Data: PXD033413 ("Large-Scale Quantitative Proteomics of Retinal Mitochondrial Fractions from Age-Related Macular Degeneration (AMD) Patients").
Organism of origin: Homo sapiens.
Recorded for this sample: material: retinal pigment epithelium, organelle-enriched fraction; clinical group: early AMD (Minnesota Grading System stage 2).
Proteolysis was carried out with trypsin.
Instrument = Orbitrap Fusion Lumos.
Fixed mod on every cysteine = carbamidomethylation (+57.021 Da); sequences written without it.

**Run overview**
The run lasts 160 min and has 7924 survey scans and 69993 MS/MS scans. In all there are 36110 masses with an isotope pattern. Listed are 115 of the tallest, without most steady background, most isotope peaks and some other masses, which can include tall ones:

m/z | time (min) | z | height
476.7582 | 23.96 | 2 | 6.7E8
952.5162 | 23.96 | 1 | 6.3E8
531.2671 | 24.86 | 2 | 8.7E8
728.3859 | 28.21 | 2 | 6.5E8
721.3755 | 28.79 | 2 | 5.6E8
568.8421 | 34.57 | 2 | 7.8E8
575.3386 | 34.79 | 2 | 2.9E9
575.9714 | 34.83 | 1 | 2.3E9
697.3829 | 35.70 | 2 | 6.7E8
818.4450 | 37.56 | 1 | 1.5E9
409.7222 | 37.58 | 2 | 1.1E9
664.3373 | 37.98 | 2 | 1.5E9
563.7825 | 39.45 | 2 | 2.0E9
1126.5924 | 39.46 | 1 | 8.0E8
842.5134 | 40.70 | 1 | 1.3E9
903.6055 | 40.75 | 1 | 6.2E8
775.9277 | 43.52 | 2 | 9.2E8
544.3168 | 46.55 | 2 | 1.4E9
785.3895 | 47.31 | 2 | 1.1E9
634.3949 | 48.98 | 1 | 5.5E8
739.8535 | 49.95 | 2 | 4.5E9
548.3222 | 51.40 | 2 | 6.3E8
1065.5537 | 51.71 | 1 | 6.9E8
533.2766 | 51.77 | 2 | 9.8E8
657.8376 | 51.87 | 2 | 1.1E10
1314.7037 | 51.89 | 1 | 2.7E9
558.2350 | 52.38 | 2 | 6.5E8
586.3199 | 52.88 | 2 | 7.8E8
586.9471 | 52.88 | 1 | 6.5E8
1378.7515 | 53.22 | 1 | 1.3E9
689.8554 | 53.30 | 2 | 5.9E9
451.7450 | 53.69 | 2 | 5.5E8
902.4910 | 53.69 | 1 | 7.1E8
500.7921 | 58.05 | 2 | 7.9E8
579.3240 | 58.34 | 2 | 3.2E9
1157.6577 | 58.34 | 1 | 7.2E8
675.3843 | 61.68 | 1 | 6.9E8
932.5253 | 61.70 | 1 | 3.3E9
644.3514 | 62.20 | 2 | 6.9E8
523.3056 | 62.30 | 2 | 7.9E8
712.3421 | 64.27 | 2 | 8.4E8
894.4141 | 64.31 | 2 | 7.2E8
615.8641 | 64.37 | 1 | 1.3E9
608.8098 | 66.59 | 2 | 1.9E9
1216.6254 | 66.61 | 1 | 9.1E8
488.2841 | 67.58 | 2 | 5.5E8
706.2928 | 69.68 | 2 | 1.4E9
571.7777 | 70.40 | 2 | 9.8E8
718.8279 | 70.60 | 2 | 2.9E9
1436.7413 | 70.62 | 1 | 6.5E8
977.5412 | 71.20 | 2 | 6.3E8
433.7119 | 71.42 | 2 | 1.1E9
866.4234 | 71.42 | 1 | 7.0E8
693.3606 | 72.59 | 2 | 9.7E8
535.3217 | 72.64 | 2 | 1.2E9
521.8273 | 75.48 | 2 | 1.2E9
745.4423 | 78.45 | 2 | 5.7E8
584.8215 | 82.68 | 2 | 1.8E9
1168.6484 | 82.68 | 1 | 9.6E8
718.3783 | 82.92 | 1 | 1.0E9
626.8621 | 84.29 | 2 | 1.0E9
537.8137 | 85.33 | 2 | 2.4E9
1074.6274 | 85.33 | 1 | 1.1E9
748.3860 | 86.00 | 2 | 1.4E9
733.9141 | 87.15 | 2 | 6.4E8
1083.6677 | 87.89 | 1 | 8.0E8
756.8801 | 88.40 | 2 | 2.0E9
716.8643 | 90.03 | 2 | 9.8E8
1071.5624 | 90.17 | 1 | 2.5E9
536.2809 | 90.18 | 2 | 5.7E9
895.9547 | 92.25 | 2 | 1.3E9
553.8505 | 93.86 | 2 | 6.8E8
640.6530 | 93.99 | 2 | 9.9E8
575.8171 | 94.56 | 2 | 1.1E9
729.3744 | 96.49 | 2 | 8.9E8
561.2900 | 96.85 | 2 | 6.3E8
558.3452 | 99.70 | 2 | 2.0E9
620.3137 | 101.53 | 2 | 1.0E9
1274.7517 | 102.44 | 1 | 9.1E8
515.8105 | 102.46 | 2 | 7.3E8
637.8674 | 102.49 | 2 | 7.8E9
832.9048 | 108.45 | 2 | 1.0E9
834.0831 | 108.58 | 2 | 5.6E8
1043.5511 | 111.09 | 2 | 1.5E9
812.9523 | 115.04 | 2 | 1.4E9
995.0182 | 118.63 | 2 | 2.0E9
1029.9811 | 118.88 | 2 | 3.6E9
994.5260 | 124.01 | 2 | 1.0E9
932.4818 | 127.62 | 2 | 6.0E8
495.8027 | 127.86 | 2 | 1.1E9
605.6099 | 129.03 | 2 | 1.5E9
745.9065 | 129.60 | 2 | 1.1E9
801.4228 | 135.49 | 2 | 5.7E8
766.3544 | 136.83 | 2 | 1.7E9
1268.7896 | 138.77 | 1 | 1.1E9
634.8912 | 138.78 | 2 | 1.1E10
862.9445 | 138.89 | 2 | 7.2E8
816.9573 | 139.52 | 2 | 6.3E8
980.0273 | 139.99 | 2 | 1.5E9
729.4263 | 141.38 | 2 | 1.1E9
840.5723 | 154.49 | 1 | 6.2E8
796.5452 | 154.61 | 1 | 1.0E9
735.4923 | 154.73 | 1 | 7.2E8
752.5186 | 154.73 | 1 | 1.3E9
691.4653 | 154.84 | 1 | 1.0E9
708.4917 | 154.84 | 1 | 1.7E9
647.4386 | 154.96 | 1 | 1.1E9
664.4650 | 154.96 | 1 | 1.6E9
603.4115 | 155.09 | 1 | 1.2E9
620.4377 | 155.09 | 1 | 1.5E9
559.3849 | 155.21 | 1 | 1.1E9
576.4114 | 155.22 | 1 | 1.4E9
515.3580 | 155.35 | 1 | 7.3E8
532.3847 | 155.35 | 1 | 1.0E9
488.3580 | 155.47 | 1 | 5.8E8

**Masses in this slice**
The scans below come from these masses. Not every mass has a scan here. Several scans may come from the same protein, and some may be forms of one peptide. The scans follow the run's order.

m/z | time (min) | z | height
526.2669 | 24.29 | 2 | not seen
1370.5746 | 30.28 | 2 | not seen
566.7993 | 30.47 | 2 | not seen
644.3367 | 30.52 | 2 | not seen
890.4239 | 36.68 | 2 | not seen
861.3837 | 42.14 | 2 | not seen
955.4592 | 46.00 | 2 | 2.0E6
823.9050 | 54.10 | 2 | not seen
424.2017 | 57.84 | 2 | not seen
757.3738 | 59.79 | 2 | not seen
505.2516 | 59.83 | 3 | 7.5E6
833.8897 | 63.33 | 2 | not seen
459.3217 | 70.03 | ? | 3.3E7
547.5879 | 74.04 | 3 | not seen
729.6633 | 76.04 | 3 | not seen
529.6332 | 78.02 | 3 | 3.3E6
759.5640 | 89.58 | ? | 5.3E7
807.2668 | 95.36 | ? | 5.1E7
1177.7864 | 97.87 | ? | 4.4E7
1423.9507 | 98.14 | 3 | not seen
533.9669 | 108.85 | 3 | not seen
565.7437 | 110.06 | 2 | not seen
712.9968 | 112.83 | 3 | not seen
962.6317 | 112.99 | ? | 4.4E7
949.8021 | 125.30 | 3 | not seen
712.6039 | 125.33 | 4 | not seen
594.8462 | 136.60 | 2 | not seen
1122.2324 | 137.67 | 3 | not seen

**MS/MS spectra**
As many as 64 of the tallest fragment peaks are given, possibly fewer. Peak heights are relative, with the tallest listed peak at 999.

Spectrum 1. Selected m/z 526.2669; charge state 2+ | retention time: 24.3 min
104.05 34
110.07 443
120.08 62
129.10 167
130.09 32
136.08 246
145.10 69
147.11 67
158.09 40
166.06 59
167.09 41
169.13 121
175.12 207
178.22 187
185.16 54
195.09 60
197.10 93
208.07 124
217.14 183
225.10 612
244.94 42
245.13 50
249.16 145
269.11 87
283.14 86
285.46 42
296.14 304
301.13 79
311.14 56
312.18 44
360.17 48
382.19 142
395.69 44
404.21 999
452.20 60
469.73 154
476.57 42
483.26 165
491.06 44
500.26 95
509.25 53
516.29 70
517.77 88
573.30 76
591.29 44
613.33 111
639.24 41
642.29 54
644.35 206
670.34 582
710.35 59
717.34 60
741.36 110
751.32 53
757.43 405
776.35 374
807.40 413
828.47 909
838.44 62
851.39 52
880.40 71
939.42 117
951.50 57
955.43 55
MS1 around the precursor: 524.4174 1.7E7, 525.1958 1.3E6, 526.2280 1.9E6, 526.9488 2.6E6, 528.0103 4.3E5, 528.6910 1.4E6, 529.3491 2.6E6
Suggested sequence: IMHGGMIHR (confidence 0.99)
Identified fragments:
175.12  y1+
312.18  y2+
613.33  y5+
670.34  y6+
807.40  y7+
404.21  y7++
469.73  y8++
245.13  b2+
382.19  b3+
158.09  y1-NH3+
395.69  y7-NH3++
217.14  a2+
104.05  Imm-M
110.07  Imm-H

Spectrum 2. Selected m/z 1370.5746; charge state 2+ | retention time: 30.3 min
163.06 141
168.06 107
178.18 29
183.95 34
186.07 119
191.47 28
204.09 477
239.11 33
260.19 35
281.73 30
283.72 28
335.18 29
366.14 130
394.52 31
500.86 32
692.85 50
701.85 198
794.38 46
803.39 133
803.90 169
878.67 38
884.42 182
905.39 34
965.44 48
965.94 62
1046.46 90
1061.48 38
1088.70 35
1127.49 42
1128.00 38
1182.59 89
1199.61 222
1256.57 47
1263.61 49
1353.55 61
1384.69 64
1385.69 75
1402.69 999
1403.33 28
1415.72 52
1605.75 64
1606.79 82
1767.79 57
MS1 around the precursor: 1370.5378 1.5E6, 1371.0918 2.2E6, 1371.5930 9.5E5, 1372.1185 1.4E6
Suggested sequence: HTNMN(+1540.53)LTQLK (confidence 0.90)
Identified fragments:
260.19  y2+
239.11  b2+
168.06  HexNAc-2H2O
186.07  HexNAc-H2O
204.09  HexNAc
366.14  HexHexNAc
701.85  Y1++
803.39  Y2++
884.42  Y3++
965.44  Y4++
1046.46  Y5++
1199.61  Y0+
1402.69  Y1+
1605.75  Y2+
803.90  Y2++ 13C
965.94  Y4++ 13C

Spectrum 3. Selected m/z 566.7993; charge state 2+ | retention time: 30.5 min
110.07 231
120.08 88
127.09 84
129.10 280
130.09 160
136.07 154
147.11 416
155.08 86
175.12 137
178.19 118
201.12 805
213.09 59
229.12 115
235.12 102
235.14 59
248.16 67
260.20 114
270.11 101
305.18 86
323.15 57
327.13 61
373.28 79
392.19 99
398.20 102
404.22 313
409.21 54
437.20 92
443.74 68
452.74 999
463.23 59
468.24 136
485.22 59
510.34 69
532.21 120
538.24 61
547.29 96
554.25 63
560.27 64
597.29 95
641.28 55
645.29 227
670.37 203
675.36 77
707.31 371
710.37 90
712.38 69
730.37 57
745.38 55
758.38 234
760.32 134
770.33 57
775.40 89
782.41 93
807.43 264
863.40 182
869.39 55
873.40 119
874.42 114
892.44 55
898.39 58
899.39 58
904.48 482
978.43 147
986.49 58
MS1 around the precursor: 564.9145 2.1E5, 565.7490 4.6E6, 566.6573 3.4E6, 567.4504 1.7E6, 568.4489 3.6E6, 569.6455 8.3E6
Suggested sequence: DLPHCHLIK (confidence 0.99)
Identified fragments:
147.11  y1+
260.20  y2+
373.28  y3+
510.34  y4+
670.37  y5+
807.43  y6+
404.22  y6++
904.48  y7+
452.74  y7++
229.12  b2+
463.23  b4+
760.32  b6+
873.40  b7+
437.20  b7++
986.49  b8+
129.10  y1-H2O+
130.09  y1-NH3+
201.12  a2+
235.12  internal PH
532.21  internal PHCH
645.29  internal PHCHL
758.38  internal PHCHLI
110.07  Imm-H

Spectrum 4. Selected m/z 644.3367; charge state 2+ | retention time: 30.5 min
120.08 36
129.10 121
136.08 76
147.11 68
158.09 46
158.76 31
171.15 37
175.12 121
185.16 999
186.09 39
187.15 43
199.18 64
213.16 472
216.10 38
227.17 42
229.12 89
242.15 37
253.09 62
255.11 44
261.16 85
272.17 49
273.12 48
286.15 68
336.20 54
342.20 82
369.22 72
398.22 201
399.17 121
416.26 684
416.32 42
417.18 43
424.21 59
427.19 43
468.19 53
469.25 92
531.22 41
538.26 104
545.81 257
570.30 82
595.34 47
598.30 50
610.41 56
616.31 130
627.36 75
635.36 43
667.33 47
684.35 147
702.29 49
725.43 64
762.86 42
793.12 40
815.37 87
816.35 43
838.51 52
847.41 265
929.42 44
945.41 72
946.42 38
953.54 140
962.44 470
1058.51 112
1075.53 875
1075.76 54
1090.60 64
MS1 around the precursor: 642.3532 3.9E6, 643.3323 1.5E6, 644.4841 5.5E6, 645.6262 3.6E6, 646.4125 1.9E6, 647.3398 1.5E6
Suggested sequence: VILDYNTAHNK (confidence 0.99)
Identified fragments:
147.11  y1+
261.16  y2+
398.22  y3+
469.25  y4+
570.30  y5+
684.35  y6+
847.41  y7+
424.21  y7++
962.44  y8+
1075.53  y9+
538.26  y9++
213.16  b2+
129.10  y1-H2O+
945.41  y8-NH3+
1058.51  y9-NH3+
185.16  a2+
199.18  internal IL-CO
216.10  internal NT
227.17  internal IL
229.12  internal LD
342.20  internal ILD
136.08  Imm-Y

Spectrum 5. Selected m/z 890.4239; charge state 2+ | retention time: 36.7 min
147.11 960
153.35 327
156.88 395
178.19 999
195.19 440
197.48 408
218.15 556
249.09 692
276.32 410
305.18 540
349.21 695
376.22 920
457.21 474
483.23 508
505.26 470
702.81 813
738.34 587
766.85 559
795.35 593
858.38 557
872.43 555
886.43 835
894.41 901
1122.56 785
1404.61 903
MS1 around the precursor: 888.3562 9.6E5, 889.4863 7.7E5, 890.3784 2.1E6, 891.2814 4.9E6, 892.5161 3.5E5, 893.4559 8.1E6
Suggested sequence: SAFGASHHVAYFEASAK (confidence 0.99)
Identified fragments:
147.11  y1+
218.15  y2+
305.18  y3+
376.22  y4+
505.26  y5+
886.43  y8+
1122.56  y10+
795.35  b8+
894.41  b9+
483.23  b10++
1404.61  b13+
702.81  b13++
738.34  b14++

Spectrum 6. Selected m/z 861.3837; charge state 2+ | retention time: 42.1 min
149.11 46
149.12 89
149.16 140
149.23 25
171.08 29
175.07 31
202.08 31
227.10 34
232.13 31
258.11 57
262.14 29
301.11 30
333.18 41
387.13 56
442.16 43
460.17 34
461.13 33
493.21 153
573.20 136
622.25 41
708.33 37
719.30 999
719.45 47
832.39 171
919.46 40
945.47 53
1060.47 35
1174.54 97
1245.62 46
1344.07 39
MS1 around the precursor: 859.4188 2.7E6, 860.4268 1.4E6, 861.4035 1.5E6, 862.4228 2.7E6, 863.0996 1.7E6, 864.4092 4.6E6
Suggested sequence: SSTSNANDIIPECADK (confidence 0.99)
Identified fragments:
262.14  y2+
333.18  y3+
493.21  y4+
622.25  y5+
719.30  y6+
832.39  y7+
945.47  y8+
1174.54  y10+
175.07  b2+
258.11  b3-H2O+
202.08  internal SN
387.13  internal PEC
573.20  internal PECAD

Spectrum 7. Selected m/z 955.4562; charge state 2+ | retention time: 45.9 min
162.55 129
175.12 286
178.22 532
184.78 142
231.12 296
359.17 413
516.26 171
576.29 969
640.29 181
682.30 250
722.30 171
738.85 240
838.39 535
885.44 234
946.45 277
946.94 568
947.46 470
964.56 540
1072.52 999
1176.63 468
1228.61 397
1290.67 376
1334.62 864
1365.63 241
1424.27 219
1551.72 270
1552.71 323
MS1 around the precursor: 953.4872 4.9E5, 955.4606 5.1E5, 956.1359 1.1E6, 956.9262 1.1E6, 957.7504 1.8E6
Suggested sequence: SRDWHGVPGQVDAAMAGR (confidence 0.90)
Identified fragments:
175.12  y1+
576.29  y6+
1072.52  y11+
1228.61  y13+
359.17  b3+
838.39  b7+
1334.62  b12+
738.85  b14++
722.30  b6-NH3+
946.45  prec-H2O++
946.94  prec-NH3++

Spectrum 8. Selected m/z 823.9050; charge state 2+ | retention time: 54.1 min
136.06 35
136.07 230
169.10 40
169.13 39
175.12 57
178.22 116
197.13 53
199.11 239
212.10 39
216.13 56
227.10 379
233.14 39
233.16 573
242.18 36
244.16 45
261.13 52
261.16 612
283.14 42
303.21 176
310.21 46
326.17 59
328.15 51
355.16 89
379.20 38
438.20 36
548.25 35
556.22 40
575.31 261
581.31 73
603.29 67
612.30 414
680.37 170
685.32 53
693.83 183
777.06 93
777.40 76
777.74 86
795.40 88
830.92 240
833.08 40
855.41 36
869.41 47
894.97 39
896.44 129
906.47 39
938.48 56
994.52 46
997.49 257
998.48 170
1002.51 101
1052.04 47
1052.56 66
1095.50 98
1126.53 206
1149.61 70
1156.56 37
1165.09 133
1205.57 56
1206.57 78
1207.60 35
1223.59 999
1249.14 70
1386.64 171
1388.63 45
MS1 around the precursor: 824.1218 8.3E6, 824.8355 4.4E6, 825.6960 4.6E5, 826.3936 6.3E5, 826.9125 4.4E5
Suggested sequence: IFYPETTDVYDRK (confidence 0.99)
Identified fragments:
303.21  y2+
581.31  y4+
680.37  y5+
795.40  y6+
896.44  y7+
997.49  y8+
1126.53  y9+
1223.59  y10+
612.30  y10++
1386.64  y11+
693.83  y11++
261.16  b2+
1205.57  y10-H2O+
1206.57  y10-NH3+
603.29  y10-H2O++
233.16  a2+
199.11  internal PE-CO
227.10  internal PE
328.15  internal PET
136.07  Imm-Y

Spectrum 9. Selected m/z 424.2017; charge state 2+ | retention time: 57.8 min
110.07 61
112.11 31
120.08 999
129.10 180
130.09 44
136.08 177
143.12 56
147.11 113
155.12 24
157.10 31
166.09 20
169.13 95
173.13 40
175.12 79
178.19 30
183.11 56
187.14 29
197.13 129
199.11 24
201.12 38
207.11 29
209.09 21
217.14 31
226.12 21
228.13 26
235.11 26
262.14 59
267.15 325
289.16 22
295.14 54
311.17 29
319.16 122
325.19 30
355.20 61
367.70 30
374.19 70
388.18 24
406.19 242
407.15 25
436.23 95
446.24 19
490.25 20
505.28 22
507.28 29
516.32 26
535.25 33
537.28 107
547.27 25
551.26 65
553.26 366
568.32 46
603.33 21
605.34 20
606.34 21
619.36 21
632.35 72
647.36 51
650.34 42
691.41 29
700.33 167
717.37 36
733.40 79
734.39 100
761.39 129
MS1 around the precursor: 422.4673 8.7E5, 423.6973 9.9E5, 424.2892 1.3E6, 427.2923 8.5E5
Suggested sequence: FFFSGDK (confidence 0.99)
Identified fragments:
147.11  y1+
262.14  y2+
319.16  y3+
406.19  y4+
553.26  y5+
700.33  y6+
295.14  b2+
129.10  y1-H2O+
130.09  y1-NH3+
388.18  y4-H2O+
535.25  y5-H2O+
267.15  a2+
207.11  internal FS-CO
235.11  internal FS
120.08  Imm-F

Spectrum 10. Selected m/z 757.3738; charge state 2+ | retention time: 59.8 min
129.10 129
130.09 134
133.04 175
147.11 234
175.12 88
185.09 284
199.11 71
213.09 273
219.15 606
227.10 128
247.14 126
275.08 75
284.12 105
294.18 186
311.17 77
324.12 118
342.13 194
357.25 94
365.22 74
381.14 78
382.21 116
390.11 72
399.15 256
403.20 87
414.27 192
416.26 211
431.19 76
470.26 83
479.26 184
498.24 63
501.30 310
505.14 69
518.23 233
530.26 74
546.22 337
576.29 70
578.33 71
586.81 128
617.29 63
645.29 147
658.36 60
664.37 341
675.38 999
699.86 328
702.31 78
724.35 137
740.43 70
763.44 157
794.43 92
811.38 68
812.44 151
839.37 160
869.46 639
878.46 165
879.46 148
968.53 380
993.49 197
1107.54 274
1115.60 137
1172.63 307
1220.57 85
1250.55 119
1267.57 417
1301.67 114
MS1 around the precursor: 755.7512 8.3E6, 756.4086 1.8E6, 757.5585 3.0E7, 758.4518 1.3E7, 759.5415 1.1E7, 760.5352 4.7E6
Suggested sequence: DPEGFVGHPVNAFK (confidence 0.99)
Identified fragments:
147.11  y1+
294.18  y2+
365.22  y3+
479.26  y4+
578.33  y5+
675.38  y6+
812.44  y7+
869.46  y8+
968.53  y9+
1115.60  y10+
1172.63  y11+
586.81  y11++
1301.67  y12+
699.86  y13++
213.09  b2+
342.13  b3+
399.15  b4+
546.22  b5+
645.29  b6+
702.31  b7+
839.37  b8+
1220.57  b12+
129.10  y1-H2O+
130.09  y1-NH3+
658.36  y6-NH3+
324.12  b3-H2O+
381.14  b4-H2O+
185.09  a2+
518.23  a5+
617.29  a6+
811.38  a8+
199.11  internal PE-CO
219.15  internal FV-CO
227.10  internal PE
247.14  internal FV
284.12  internal PEG
311.17  internal PVN
382.21  internal PVNA
431.19  internal PEGF
530.26  internal PEGFV

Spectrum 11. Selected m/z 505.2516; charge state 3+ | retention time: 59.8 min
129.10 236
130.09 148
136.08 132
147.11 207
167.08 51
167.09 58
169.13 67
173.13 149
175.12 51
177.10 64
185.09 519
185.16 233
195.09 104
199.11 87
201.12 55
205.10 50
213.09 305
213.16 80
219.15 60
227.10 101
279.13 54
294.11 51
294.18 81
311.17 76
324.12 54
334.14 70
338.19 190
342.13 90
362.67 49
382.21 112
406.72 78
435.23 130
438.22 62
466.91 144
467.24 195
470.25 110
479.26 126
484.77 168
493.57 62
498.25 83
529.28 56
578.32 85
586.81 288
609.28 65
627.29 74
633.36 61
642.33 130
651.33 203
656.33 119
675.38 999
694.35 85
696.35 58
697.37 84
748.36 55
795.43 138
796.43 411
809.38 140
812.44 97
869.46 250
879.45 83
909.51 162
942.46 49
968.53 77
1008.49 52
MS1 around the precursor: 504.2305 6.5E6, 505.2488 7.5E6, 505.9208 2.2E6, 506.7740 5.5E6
Same neutral mass as scan 10, at another charge and at about the same time. The peaks in common include scan 10's y2+, y4+, y5+, y6+, y7+, y8+, y9+ and y11++.
Suggested sequence: DPEGFVGHPVNAFK (confidence 0.99)
Identified fragments:
147.11  y1+
294.18  y2+
479.26  y4+
578.32  y5+
675.38  y6+
338.19  y6++
812.44  y7+
406.72  y7++
869.46  y8+
435.23  y8++
968.53  y9+
484.77  y9++
586.81  y11++
651.33  y12++
466.91  y13+++
213.09  b2+
342.13  b3+
129.10  y1-H2O+
130.09  y1-NH3+
642.33  y12-H2O++
324.12  b3-H2O+
185.09  a2+
167.09  internal GH-CO
177.10  internal GF-CO
195.09  internal GH
199.11  internal PE-CO
205.10  internal GF
227.10  internal PE
311.17  internal PVN
334.14  internal EGF
382.21  internal PVNA
529.28  internal PVNAF
467.24  y13+++ 13C

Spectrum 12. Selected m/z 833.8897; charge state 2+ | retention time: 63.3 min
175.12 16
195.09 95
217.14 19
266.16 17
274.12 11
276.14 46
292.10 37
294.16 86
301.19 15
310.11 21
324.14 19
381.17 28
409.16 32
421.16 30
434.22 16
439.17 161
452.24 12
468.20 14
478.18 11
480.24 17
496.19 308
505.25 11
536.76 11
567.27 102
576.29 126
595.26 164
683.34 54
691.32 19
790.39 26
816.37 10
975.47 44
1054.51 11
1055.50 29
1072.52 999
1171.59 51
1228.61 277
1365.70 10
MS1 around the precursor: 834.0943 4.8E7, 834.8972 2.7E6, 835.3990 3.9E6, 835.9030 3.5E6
Against scan 7, this peptide measures about 243.13 Da lighter. Shared peaks include scan 7's y1+, y6+, y11+ and y13+. Moved by the same mass: that scan's b7+ to 595.26 (b5+ here).
Suggested sequence: DWHGVPGQVDAAMAGR (confidence 0.99)
Identified fragments:
175.12  y1+
434.22  y4+
505.25  y5+
576.29  y6+
691.32  y7+
790.39  y8+
975.47  y10+
1072.52  y11+
1171.59  y12+
1228.61  y13+
683.34  y14++
439.17  b3+
496.19  b4+
595.26  b5+
1054.51  y11-H2O+
1055.50  y11-NH3+
421.16  b3-H2O+
478.18  b4-H2O+
274.12  a2+
468.20  a4+
567.27  a5+
195.09  internal HG
294.16  internal HGV
324.14  internal WH
381.17  internal WHG
480.24  internal WHGV

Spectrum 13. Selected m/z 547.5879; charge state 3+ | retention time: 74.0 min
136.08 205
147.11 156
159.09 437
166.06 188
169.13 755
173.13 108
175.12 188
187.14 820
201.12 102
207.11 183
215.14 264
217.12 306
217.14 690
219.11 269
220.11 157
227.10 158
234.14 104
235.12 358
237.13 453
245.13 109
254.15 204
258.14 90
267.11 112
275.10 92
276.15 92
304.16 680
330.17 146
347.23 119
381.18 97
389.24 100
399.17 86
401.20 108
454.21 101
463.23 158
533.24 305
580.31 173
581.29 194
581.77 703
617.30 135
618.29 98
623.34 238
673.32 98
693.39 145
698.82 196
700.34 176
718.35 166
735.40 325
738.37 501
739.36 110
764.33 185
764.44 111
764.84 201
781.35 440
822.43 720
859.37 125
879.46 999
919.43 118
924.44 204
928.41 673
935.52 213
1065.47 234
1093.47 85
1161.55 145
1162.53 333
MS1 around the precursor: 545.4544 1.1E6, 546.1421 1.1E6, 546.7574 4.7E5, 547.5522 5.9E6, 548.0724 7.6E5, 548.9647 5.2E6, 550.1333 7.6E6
Suggested sequence: IMSFPHFYQADER (confidence 0.99)
Identified fragments:
175.12  y1+
304.16  y2+
618.29  y5+
781.35  y6+
928.41  y7+
1065.47  y8+
533.24  y8++
1162.53  y9+
581.77  y9++
698.82  y11++
764.33  y12++
245.13  b2+
217.14  a2+
136.08  Imm-Y
764.84  y12++ 13C

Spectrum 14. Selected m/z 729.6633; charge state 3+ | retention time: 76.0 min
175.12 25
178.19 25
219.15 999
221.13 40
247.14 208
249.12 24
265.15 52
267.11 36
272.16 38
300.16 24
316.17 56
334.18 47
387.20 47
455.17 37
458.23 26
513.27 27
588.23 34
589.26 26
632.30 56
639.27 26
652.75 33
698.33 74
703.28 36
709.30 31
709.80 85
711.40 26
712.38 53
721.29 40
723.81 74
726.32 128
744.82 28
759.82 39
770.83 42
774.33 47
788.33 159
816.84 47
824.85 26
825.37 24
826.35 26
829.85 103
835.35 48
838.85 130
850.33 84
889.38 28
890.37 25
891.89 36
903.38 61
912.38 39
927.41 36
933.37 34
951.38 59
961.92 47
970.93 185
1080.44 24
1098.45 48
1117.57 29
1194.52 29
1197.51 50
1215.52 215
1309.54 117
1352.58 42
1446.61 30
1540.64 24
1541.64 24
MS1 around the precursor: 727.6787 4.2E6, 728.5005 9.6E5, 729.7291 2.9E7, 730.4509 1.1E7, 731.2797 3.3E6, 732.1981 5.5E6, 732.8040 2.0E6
Suggested sequence: FVSAIEGMHPNQEDHETFV (confidence 0.99)
Identified fragments:
265.15  y2+
632.30  y5+
1215.52  y10+
1352.58  y11+
1540.64  y13+
770.83  y13++
835.35  y14++
891.89  y15++
927.41  y16++
970.93  y17++
247.14  b2+
334.18  b3+
961.92  b17++
1197.51  y10-H2O+
826.35  y14-H2O++
316.17  b3-H2O+
387.20  b4-H2O+
219.15  a2+
221.13  internal TF-CO
249.12  internal TF
267.11  internal HE
272.16  internal SAI
300.16  internal IEG
455.17  internal EGMH
721.29  internal PNQEDH
1541.64  y13+ 13C

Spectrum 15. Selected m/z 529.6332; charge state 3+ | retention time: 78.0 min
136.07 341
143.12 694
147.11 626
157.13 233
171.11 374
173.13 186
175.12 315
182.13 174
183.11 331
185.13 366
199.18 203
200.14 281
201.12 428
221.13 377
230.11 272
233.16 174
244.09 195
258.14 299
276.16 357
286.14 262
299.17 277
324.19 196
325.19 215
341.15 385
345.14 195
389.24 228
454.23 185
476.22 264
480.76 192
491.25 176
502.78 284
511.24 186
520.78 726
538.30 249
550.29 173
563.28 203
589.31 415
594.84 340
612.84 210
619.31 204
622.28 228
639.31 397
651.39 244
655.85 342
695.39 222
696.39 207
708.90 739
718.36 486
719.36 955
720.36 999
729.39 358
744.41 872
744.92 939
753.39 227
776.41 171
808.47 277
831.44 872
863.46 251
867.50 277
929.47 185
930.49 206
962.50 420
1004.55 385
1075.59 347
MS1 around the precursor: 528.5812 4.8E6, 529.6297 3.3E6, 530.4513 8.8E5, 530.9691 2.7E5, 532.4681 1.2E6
Suggested sequence: VADILAHEIHVLEK (confidence 0.99)
Identified fragments:
147.11  y1+
276.16  y2+
389.24  y3+
867.50  y7+
1004.55  y8+
502.78  y8++
1075.59  y9+
538.30  y9++
594.84  y10++
651.39  y11++
708.90  y12++
744.41  y13++
171.11  b2+
286.14  b3+
550.29  b10++
831.44  b8-H2O+
143.12  a2+
258.14  a3+
744.92  y13++ 13C

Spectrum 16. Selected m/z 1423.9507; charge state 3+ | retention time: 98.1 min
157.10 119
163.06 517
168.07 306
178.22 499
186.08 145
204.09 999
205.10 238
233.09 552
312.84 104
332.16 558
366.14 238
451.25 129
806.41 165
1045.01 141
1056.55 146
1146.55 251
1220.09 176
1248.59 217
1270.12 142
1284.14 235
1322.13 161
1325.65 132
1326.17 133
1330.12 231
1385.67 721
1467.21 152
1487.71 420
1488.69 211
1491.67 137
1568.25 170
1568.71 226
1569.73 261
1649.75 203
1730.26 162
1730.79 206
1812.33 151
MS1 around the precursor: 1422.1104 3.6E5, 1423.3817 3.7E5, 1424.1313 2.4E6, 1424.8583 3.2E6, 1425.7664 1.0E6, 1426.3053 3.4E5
Suggested sequence: TMVFPVMYLN(+1702.58)ESVHIDKETASR (confidence 0.90)
Identified fragments:
1056.55  y9+
1045.01  y18++
233.09  b2+
332.16  b3+
806.41  b7+
1325.65  b11+
451.25  y8-H2O++
205.10  a2+
168.07  HexNAc-2H2O
186.08  HexNAc-H2O
204.09  HexNAc
366.14  HexHexNAc
1284.14  Y0++
1385.67  Y1++
1568.25  Y3++
1730.26  Y5++

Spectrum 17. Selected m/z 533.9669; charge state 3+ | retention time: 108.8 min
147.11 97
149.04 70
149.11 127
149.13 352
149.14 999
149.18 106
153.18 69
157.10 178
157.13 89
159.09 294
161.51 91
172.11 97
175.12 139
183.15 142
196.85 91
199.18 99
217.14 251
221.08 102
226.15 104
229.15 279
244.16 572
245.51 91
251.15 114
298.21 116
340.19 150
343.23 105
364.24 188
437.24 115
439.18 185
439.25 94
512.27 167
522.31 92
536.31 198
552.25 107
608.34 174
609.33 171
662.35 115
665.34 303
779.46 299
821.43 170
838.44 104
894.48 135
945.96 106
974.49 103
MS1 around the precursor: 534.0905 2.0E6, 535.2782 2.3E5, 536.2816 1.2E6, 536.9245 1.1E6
Suggested sequence: GVLLHWDPPELVPK (confidence 0.99)
Identified fragments:
147.11  y1+
244.16  y2+
343.23  y3+
779.46  y7+
894.48  y8+
609.33  y10++
157.10  b2+
821.43  b7+
226.15  y2-H2O+
340.19  internal PEL
364.24  internal LLH
437.24  internal PPEL
536.31  internal PPELV
159.09  Imm-W

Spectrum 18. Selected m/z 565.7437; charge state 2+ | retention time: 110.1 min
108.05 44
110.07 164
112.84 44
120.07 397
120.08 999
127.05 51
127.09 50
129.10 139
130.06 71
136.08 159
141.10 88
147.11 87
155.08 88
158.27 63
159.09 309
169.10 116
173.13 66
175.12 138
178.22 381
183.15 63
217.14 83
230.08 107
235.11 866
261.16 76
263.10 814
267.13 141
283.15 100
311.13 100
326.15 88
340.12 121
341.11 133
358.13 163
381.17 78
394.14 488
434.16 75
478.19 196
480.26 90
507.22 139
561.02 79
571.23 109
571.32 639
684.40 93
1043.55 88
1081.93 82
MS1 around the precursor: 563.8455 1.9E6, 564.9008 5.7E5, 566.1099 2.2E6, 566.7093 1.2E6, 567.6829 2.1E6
Suggested sequence: DFMIQGGDFT (confidence 0.99)
Identified fragments:
120.07  y1+
267.13  y2+
263.10  b2+
394.14  b3+
507.22  b4+
478.19  y5-H2O+
235.11  a2+
230.08  internal GGD
358.13  internal QGGD
120.08  Imm-F

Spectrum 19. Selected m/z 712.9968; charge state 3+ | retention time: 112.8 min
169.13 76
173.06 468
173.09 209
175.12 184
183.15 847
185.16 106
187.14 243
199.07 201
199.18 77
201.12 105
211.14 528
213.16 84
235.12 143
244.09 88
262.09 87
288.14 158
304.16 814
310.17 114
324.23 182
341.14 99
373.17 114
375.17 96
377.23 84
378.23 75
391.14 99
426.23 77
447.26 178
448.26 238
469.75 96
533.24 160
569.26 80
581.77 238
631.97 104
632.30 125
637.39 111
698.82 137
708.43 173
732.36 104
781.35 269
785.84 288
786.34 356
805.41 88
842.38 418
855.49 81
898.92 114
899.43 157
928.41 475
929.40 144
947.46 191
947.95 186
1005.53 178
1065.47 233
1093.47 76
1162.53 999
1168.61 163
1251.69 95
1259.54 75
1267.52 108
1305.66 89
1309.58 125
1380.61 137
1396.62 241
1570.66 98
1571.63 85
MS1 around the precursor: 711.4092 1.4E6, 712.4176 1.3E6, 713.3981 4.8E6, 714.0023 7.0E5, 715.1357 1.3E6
Suggested sequence: NGAPIIM(+15.99)S(+27.99)FPHFYQADER (confidence 0.45) or (+27.99)-NGAPIIM(+15.99)SFPHFYQADER (confidence 0.15) or anything else (confidence 0.40)
These differ only in where the modification sits.
Identified fragments (first sequence):
175.12  y1+
304.16  y2+
781.35  y6+
928.41  y7+
1065.47  y8+
533.24  y8++
1162.53  y9+
581.77  y9++
1309.58  y10+
1571.63  y12+
786.34  y12++
899.43  y14++
947.95  y15++
632.30  y15+++
324.23  internal PII

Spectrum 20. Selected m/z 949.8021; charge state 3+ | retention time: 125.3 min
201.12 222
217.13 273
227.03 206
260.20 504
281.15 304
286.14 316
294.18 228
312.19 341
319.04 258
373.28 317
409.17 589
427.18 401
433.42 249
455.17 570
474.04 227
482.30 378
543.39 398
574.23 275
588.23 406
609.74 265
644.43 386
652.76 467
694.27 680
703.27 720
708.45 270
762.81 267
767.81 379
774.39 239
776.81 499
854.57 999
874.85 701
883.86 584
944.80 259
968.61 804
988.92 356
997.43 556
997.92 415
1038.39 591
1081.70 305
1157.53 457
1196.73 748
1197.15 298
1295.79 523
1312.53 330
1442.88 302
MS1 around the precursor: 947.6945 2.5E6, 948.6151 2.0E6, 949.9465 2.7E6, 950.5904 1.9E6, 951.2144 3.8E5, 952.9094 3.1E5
Suggested sequence: EGMHPNQEDHETFVDINPLTGIILK (confidence 0.99)
Identified fragments:
260.20  y2+
373.28  y3+
543.39  y5+
644.43  y6+
854.57  y8+
968.61  y9+
1081.70  y10+
1196.73  y11+
1295.79  y12+
455.17  b4+
1038.39  b9+
588.23  b10++
652.76  b11++
703.27  b12++
776.81  b13++
883.86  b15++
997.43  b17++
694.27  b12-H2O++
767.81  b13-H2O++
874.85  b15-H2O++
988.92  b17-NH3++
427.18  a4+
294.18  internal PLT-H2O
312.19  internal PLT
482.30  internal PLTGI

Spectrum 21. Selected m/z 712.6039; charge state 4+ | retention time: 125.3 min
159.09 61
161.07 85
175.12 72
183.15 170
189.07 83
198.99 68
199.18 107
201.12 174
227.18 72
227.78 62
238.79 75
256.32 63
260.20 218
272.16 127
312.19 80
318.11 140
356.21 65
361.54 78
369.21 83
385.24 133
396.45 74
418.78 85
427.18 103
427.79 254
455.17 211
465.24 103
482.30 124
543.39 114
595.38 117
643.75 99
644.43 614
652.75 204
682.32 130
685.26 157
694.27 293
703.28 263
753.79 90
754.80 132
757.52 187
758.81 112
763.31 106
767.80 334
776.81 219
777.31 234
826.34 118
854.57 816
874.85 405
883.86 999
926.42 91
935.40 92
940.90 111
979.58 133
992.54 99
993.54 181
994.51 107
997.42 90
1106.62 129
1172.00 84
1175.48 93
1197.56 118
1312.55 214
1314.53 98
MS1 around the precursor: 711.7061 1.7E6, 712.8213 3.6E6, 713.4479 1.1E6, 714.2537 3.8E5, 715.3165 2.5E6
Same neutral mass as scan 20, in a different charge state and at about the same time. The peaks in common include scan 20's b12++, b13++, b15++, b17++, y2+, y5+, y6+ and y8+.
Suggested sequence: EGMHPNQEDHETFVDINPLTGIILK (confidence 0.99)
Identified fragments:
260.20  y2+
543.39  y5+
644.43  y6+
757.52  y7+
854.57  y8+
427.79  y8++
318.11  b3+
455.17  b4+
652.75  b11++
703.28  b12++
776.81  b13++
826.34  b14++
883.86  b15++
997.42  b17++
418.78  y8-H2O++
643.75  b11-H2O++
694.27  b12-H2O++
767.80  b13-H2O++
874.85  b15-H2O++
427.18  a4+
199.18  internal II-CO
227.18  internal II
272.16  internal LTG
312.19  internal PLT
369.21  internal PLTG
385.24  internal LTGI
482.30  internal PLTGI
595.38  internal PLTGII
777.31  b13++ 13C

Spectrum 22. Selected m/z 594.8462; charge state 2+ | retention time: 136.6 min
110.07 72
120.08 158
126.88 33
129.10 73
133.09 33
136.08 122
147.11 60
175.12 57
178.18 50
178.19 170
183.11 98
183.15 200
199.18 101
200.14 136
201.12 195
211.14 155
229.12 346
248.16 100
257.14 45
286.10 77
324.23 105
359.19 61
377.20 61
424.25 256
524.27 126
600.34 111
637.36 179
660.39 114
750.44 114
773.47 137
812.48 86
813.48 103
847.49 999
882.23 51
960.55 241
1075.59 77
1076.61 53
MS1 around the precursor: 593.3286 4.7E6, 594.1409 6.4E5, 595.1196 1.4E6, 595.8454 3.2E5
Suggested sequence: LDIPLLFETK (confidence 0.99)
Identified fragments:
147.11  y1+
248.16  y2+
377.20  y3+
524.27  y4+
637.36  y5+
750.44  y6+
847.49  y7+
424.25  y7++
229.12  b2+
812.48  b7+
129.10  y1-H2O+
359.19  y3-H2O+
201.12  a2+
183.15  internal IP-CO
211.14  internal IP
324.23  internal IPL
120.08  Imm-F

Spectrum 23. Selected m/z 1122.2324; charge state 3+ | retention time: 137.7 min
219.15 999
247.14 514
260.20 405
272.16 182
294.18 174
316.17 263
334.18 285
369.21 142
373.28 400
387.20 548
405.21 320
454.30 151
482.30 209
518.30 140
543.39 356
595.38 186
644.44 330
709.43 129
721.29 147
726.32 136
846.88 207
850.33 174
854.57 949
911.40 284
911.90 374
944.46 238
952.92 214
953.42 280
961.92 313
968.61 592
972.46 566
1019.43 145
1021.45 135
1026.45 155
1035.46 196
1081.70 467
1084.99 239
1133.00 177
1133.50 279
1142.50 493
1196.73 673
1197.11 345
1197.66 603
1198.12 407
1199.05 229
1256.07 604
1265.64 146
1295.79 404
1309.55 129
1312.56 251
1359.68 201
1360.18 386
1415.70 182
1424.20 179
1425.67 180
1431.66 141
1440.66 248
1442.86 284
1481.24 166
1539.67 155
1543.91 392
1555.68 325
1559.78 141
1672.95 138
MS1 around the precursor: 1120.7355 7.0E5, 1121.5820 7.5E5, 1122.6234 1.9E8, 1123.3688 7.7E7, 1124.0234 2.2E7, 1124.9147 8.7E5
Compared with scan 21, this peptide measures about 517.29 Da heavier. Recurring here: that scan's y2+, y5+, y6+ and y8+. Shifted by that mass, divided by the ion's charge: that scan's b4+ to 972.46 (b9+ here), b11++ to 911.40 (b16++ here), b12++ to 961.92 (b17++ here), b13++ to 1035.46 (b18++ here), b14++ to 1084.99 (b19++ here).
Suggested sequence: FVSAIEGMHPNQEDHETFVDINPLTGIILK (confidence 0.99)
Identified fragments:
260.20  y2+
373.28  y3+
543.39  y5+
644.44  y6+
854.57  y8+
968.61  y9+
1081.70  y10+
1196.73  y11+
1295.79  y12+
1442.86  y13+
1543.91  y14+
1672.95  y15+
1197.11  y21++
1265.64  y22++
1359.68  y24++
1424.20  y25++
1559.78  y28++
247.14  b2+
334.18  b3+
405.21  b4+
518.30  b5+
972.46  b9+
1440.66  b13+
1555.68  b14+
846.88  b15++
911.40  b16++
961.92  b17++
1035.46  b18++
1084.99  b19++
1142.50  b20++
1199.05  b21++
1256.07  b22++
1415.70  y25-NH3++
316.17  b3-H2O+
387.20  b4-H2O+
952.92  b17-H2O++
953.42  b17-NH3++
1026.45  b18-H2O++
1133.50  b20-H2O++
1431.66  b26-NH3++
219.15  a2+
944.46  a9+
272.16  internal SAI
369.21  internal PLTG
482.30  internal PLTGI
595.38  internal PLTGII
721.29  internal PNQEDH
911.90  b16++ 13C
1360.18  y24++ 13C

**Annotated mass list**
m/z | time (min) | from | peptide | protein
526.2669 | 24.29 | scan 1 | IMHGGMIHR | CASK
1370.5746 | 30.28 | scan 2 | HTNMN(+1540.53)LTQLK | PON2
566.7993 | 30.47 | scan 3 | DLPHCHLIK | PON2
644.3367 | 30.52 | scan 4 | VILDYNTAHNK | TRIM25
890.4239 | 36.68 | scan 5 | SAFGASHHVAYFEASAK | RRAS
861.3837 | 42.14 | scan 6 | SSTSNANDIIPECADK | IQGAP2
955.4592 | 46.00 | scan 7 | SRDWHGVPGQVDAAMAGR | VTN
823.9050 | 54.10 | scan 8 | IFYPETTDVYDRK | IQGAP2
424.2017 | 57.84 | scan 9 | FFFSGDK | VTN
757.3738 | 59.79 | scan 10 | DPEGFVGHPVNAFK | P4HA1
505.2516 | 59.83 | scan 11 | DPEGFVGHPVNAFK | P4HA1
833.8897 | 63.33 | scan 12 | DWHGVPGQVDAAMAGR | VTN
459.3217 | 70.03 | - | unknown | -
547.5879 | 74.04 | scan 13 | IMSFPHFYQADER | SCARB2
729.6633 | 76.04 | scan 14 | FVSAIEGMHPNQEDHETFV | SCARB2
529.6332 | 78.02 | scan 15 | VADILAHEIHVLEK | PON2
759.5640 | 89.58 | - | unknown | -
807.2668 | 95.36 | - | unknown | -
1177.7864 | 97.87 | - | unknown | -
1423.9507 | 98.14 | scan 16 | TMVFPVMYLN(+1702.58)ESVHIDKETASR | SCARB2
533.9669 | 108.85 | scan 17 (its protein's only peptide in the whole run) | GVLLHWDPPELVPK | IGSF9 (rests on one peptide)
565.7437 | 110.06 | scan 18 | DFMIQGGDFT | PPIB
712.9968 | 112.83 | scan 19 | NGAPIIM(+15.99)S(+27.99)FPHFYQADER (only a guess) | SCARB2, if the peptide is right
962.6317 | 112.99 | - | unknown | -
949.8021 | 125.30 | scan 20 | EGMHPNQEDHETFVDINPLTGIILK | SCARB2
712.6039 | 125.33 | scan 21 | EGMHPNQEDHETFVDINPLTGIILK | SCARB2
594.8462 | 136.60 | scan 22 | LDIPLLFETK | DCAKD
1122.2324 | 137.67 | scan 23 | FVSAIEGMHPNQEDHETFVDINPLTGIILK | SCARB2

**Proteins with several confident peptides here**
- Scans 2, 3 and 15: 3 peptides of Serum paraoxonase/arylesterase 2 (PON2, Q15165). These scans cover residues 38-46 and 236-259 of its 354 residues.
- Scans 6 and 8: 2 peptides of Ras GTPase-activating-like protein IQGAP2 (IQGAP2, Q13576). These scans cover residues 128-140 and 563-578 of its 1575 residues.
- Scans 7, 9 and 12: 3 peptides of Vitronectin (VTN, P04004). These scans cover residues 336-353 and 437-443 of its 478 residues.
- Scans 13, 14, 16, 20, 21 and 23: 5 peptides of Lysosome membrane protein 2 (SCARB2, Q14108). These scans cover residues 336-378 and 403-424 of its 478 residues. Scan 19 may belong here too.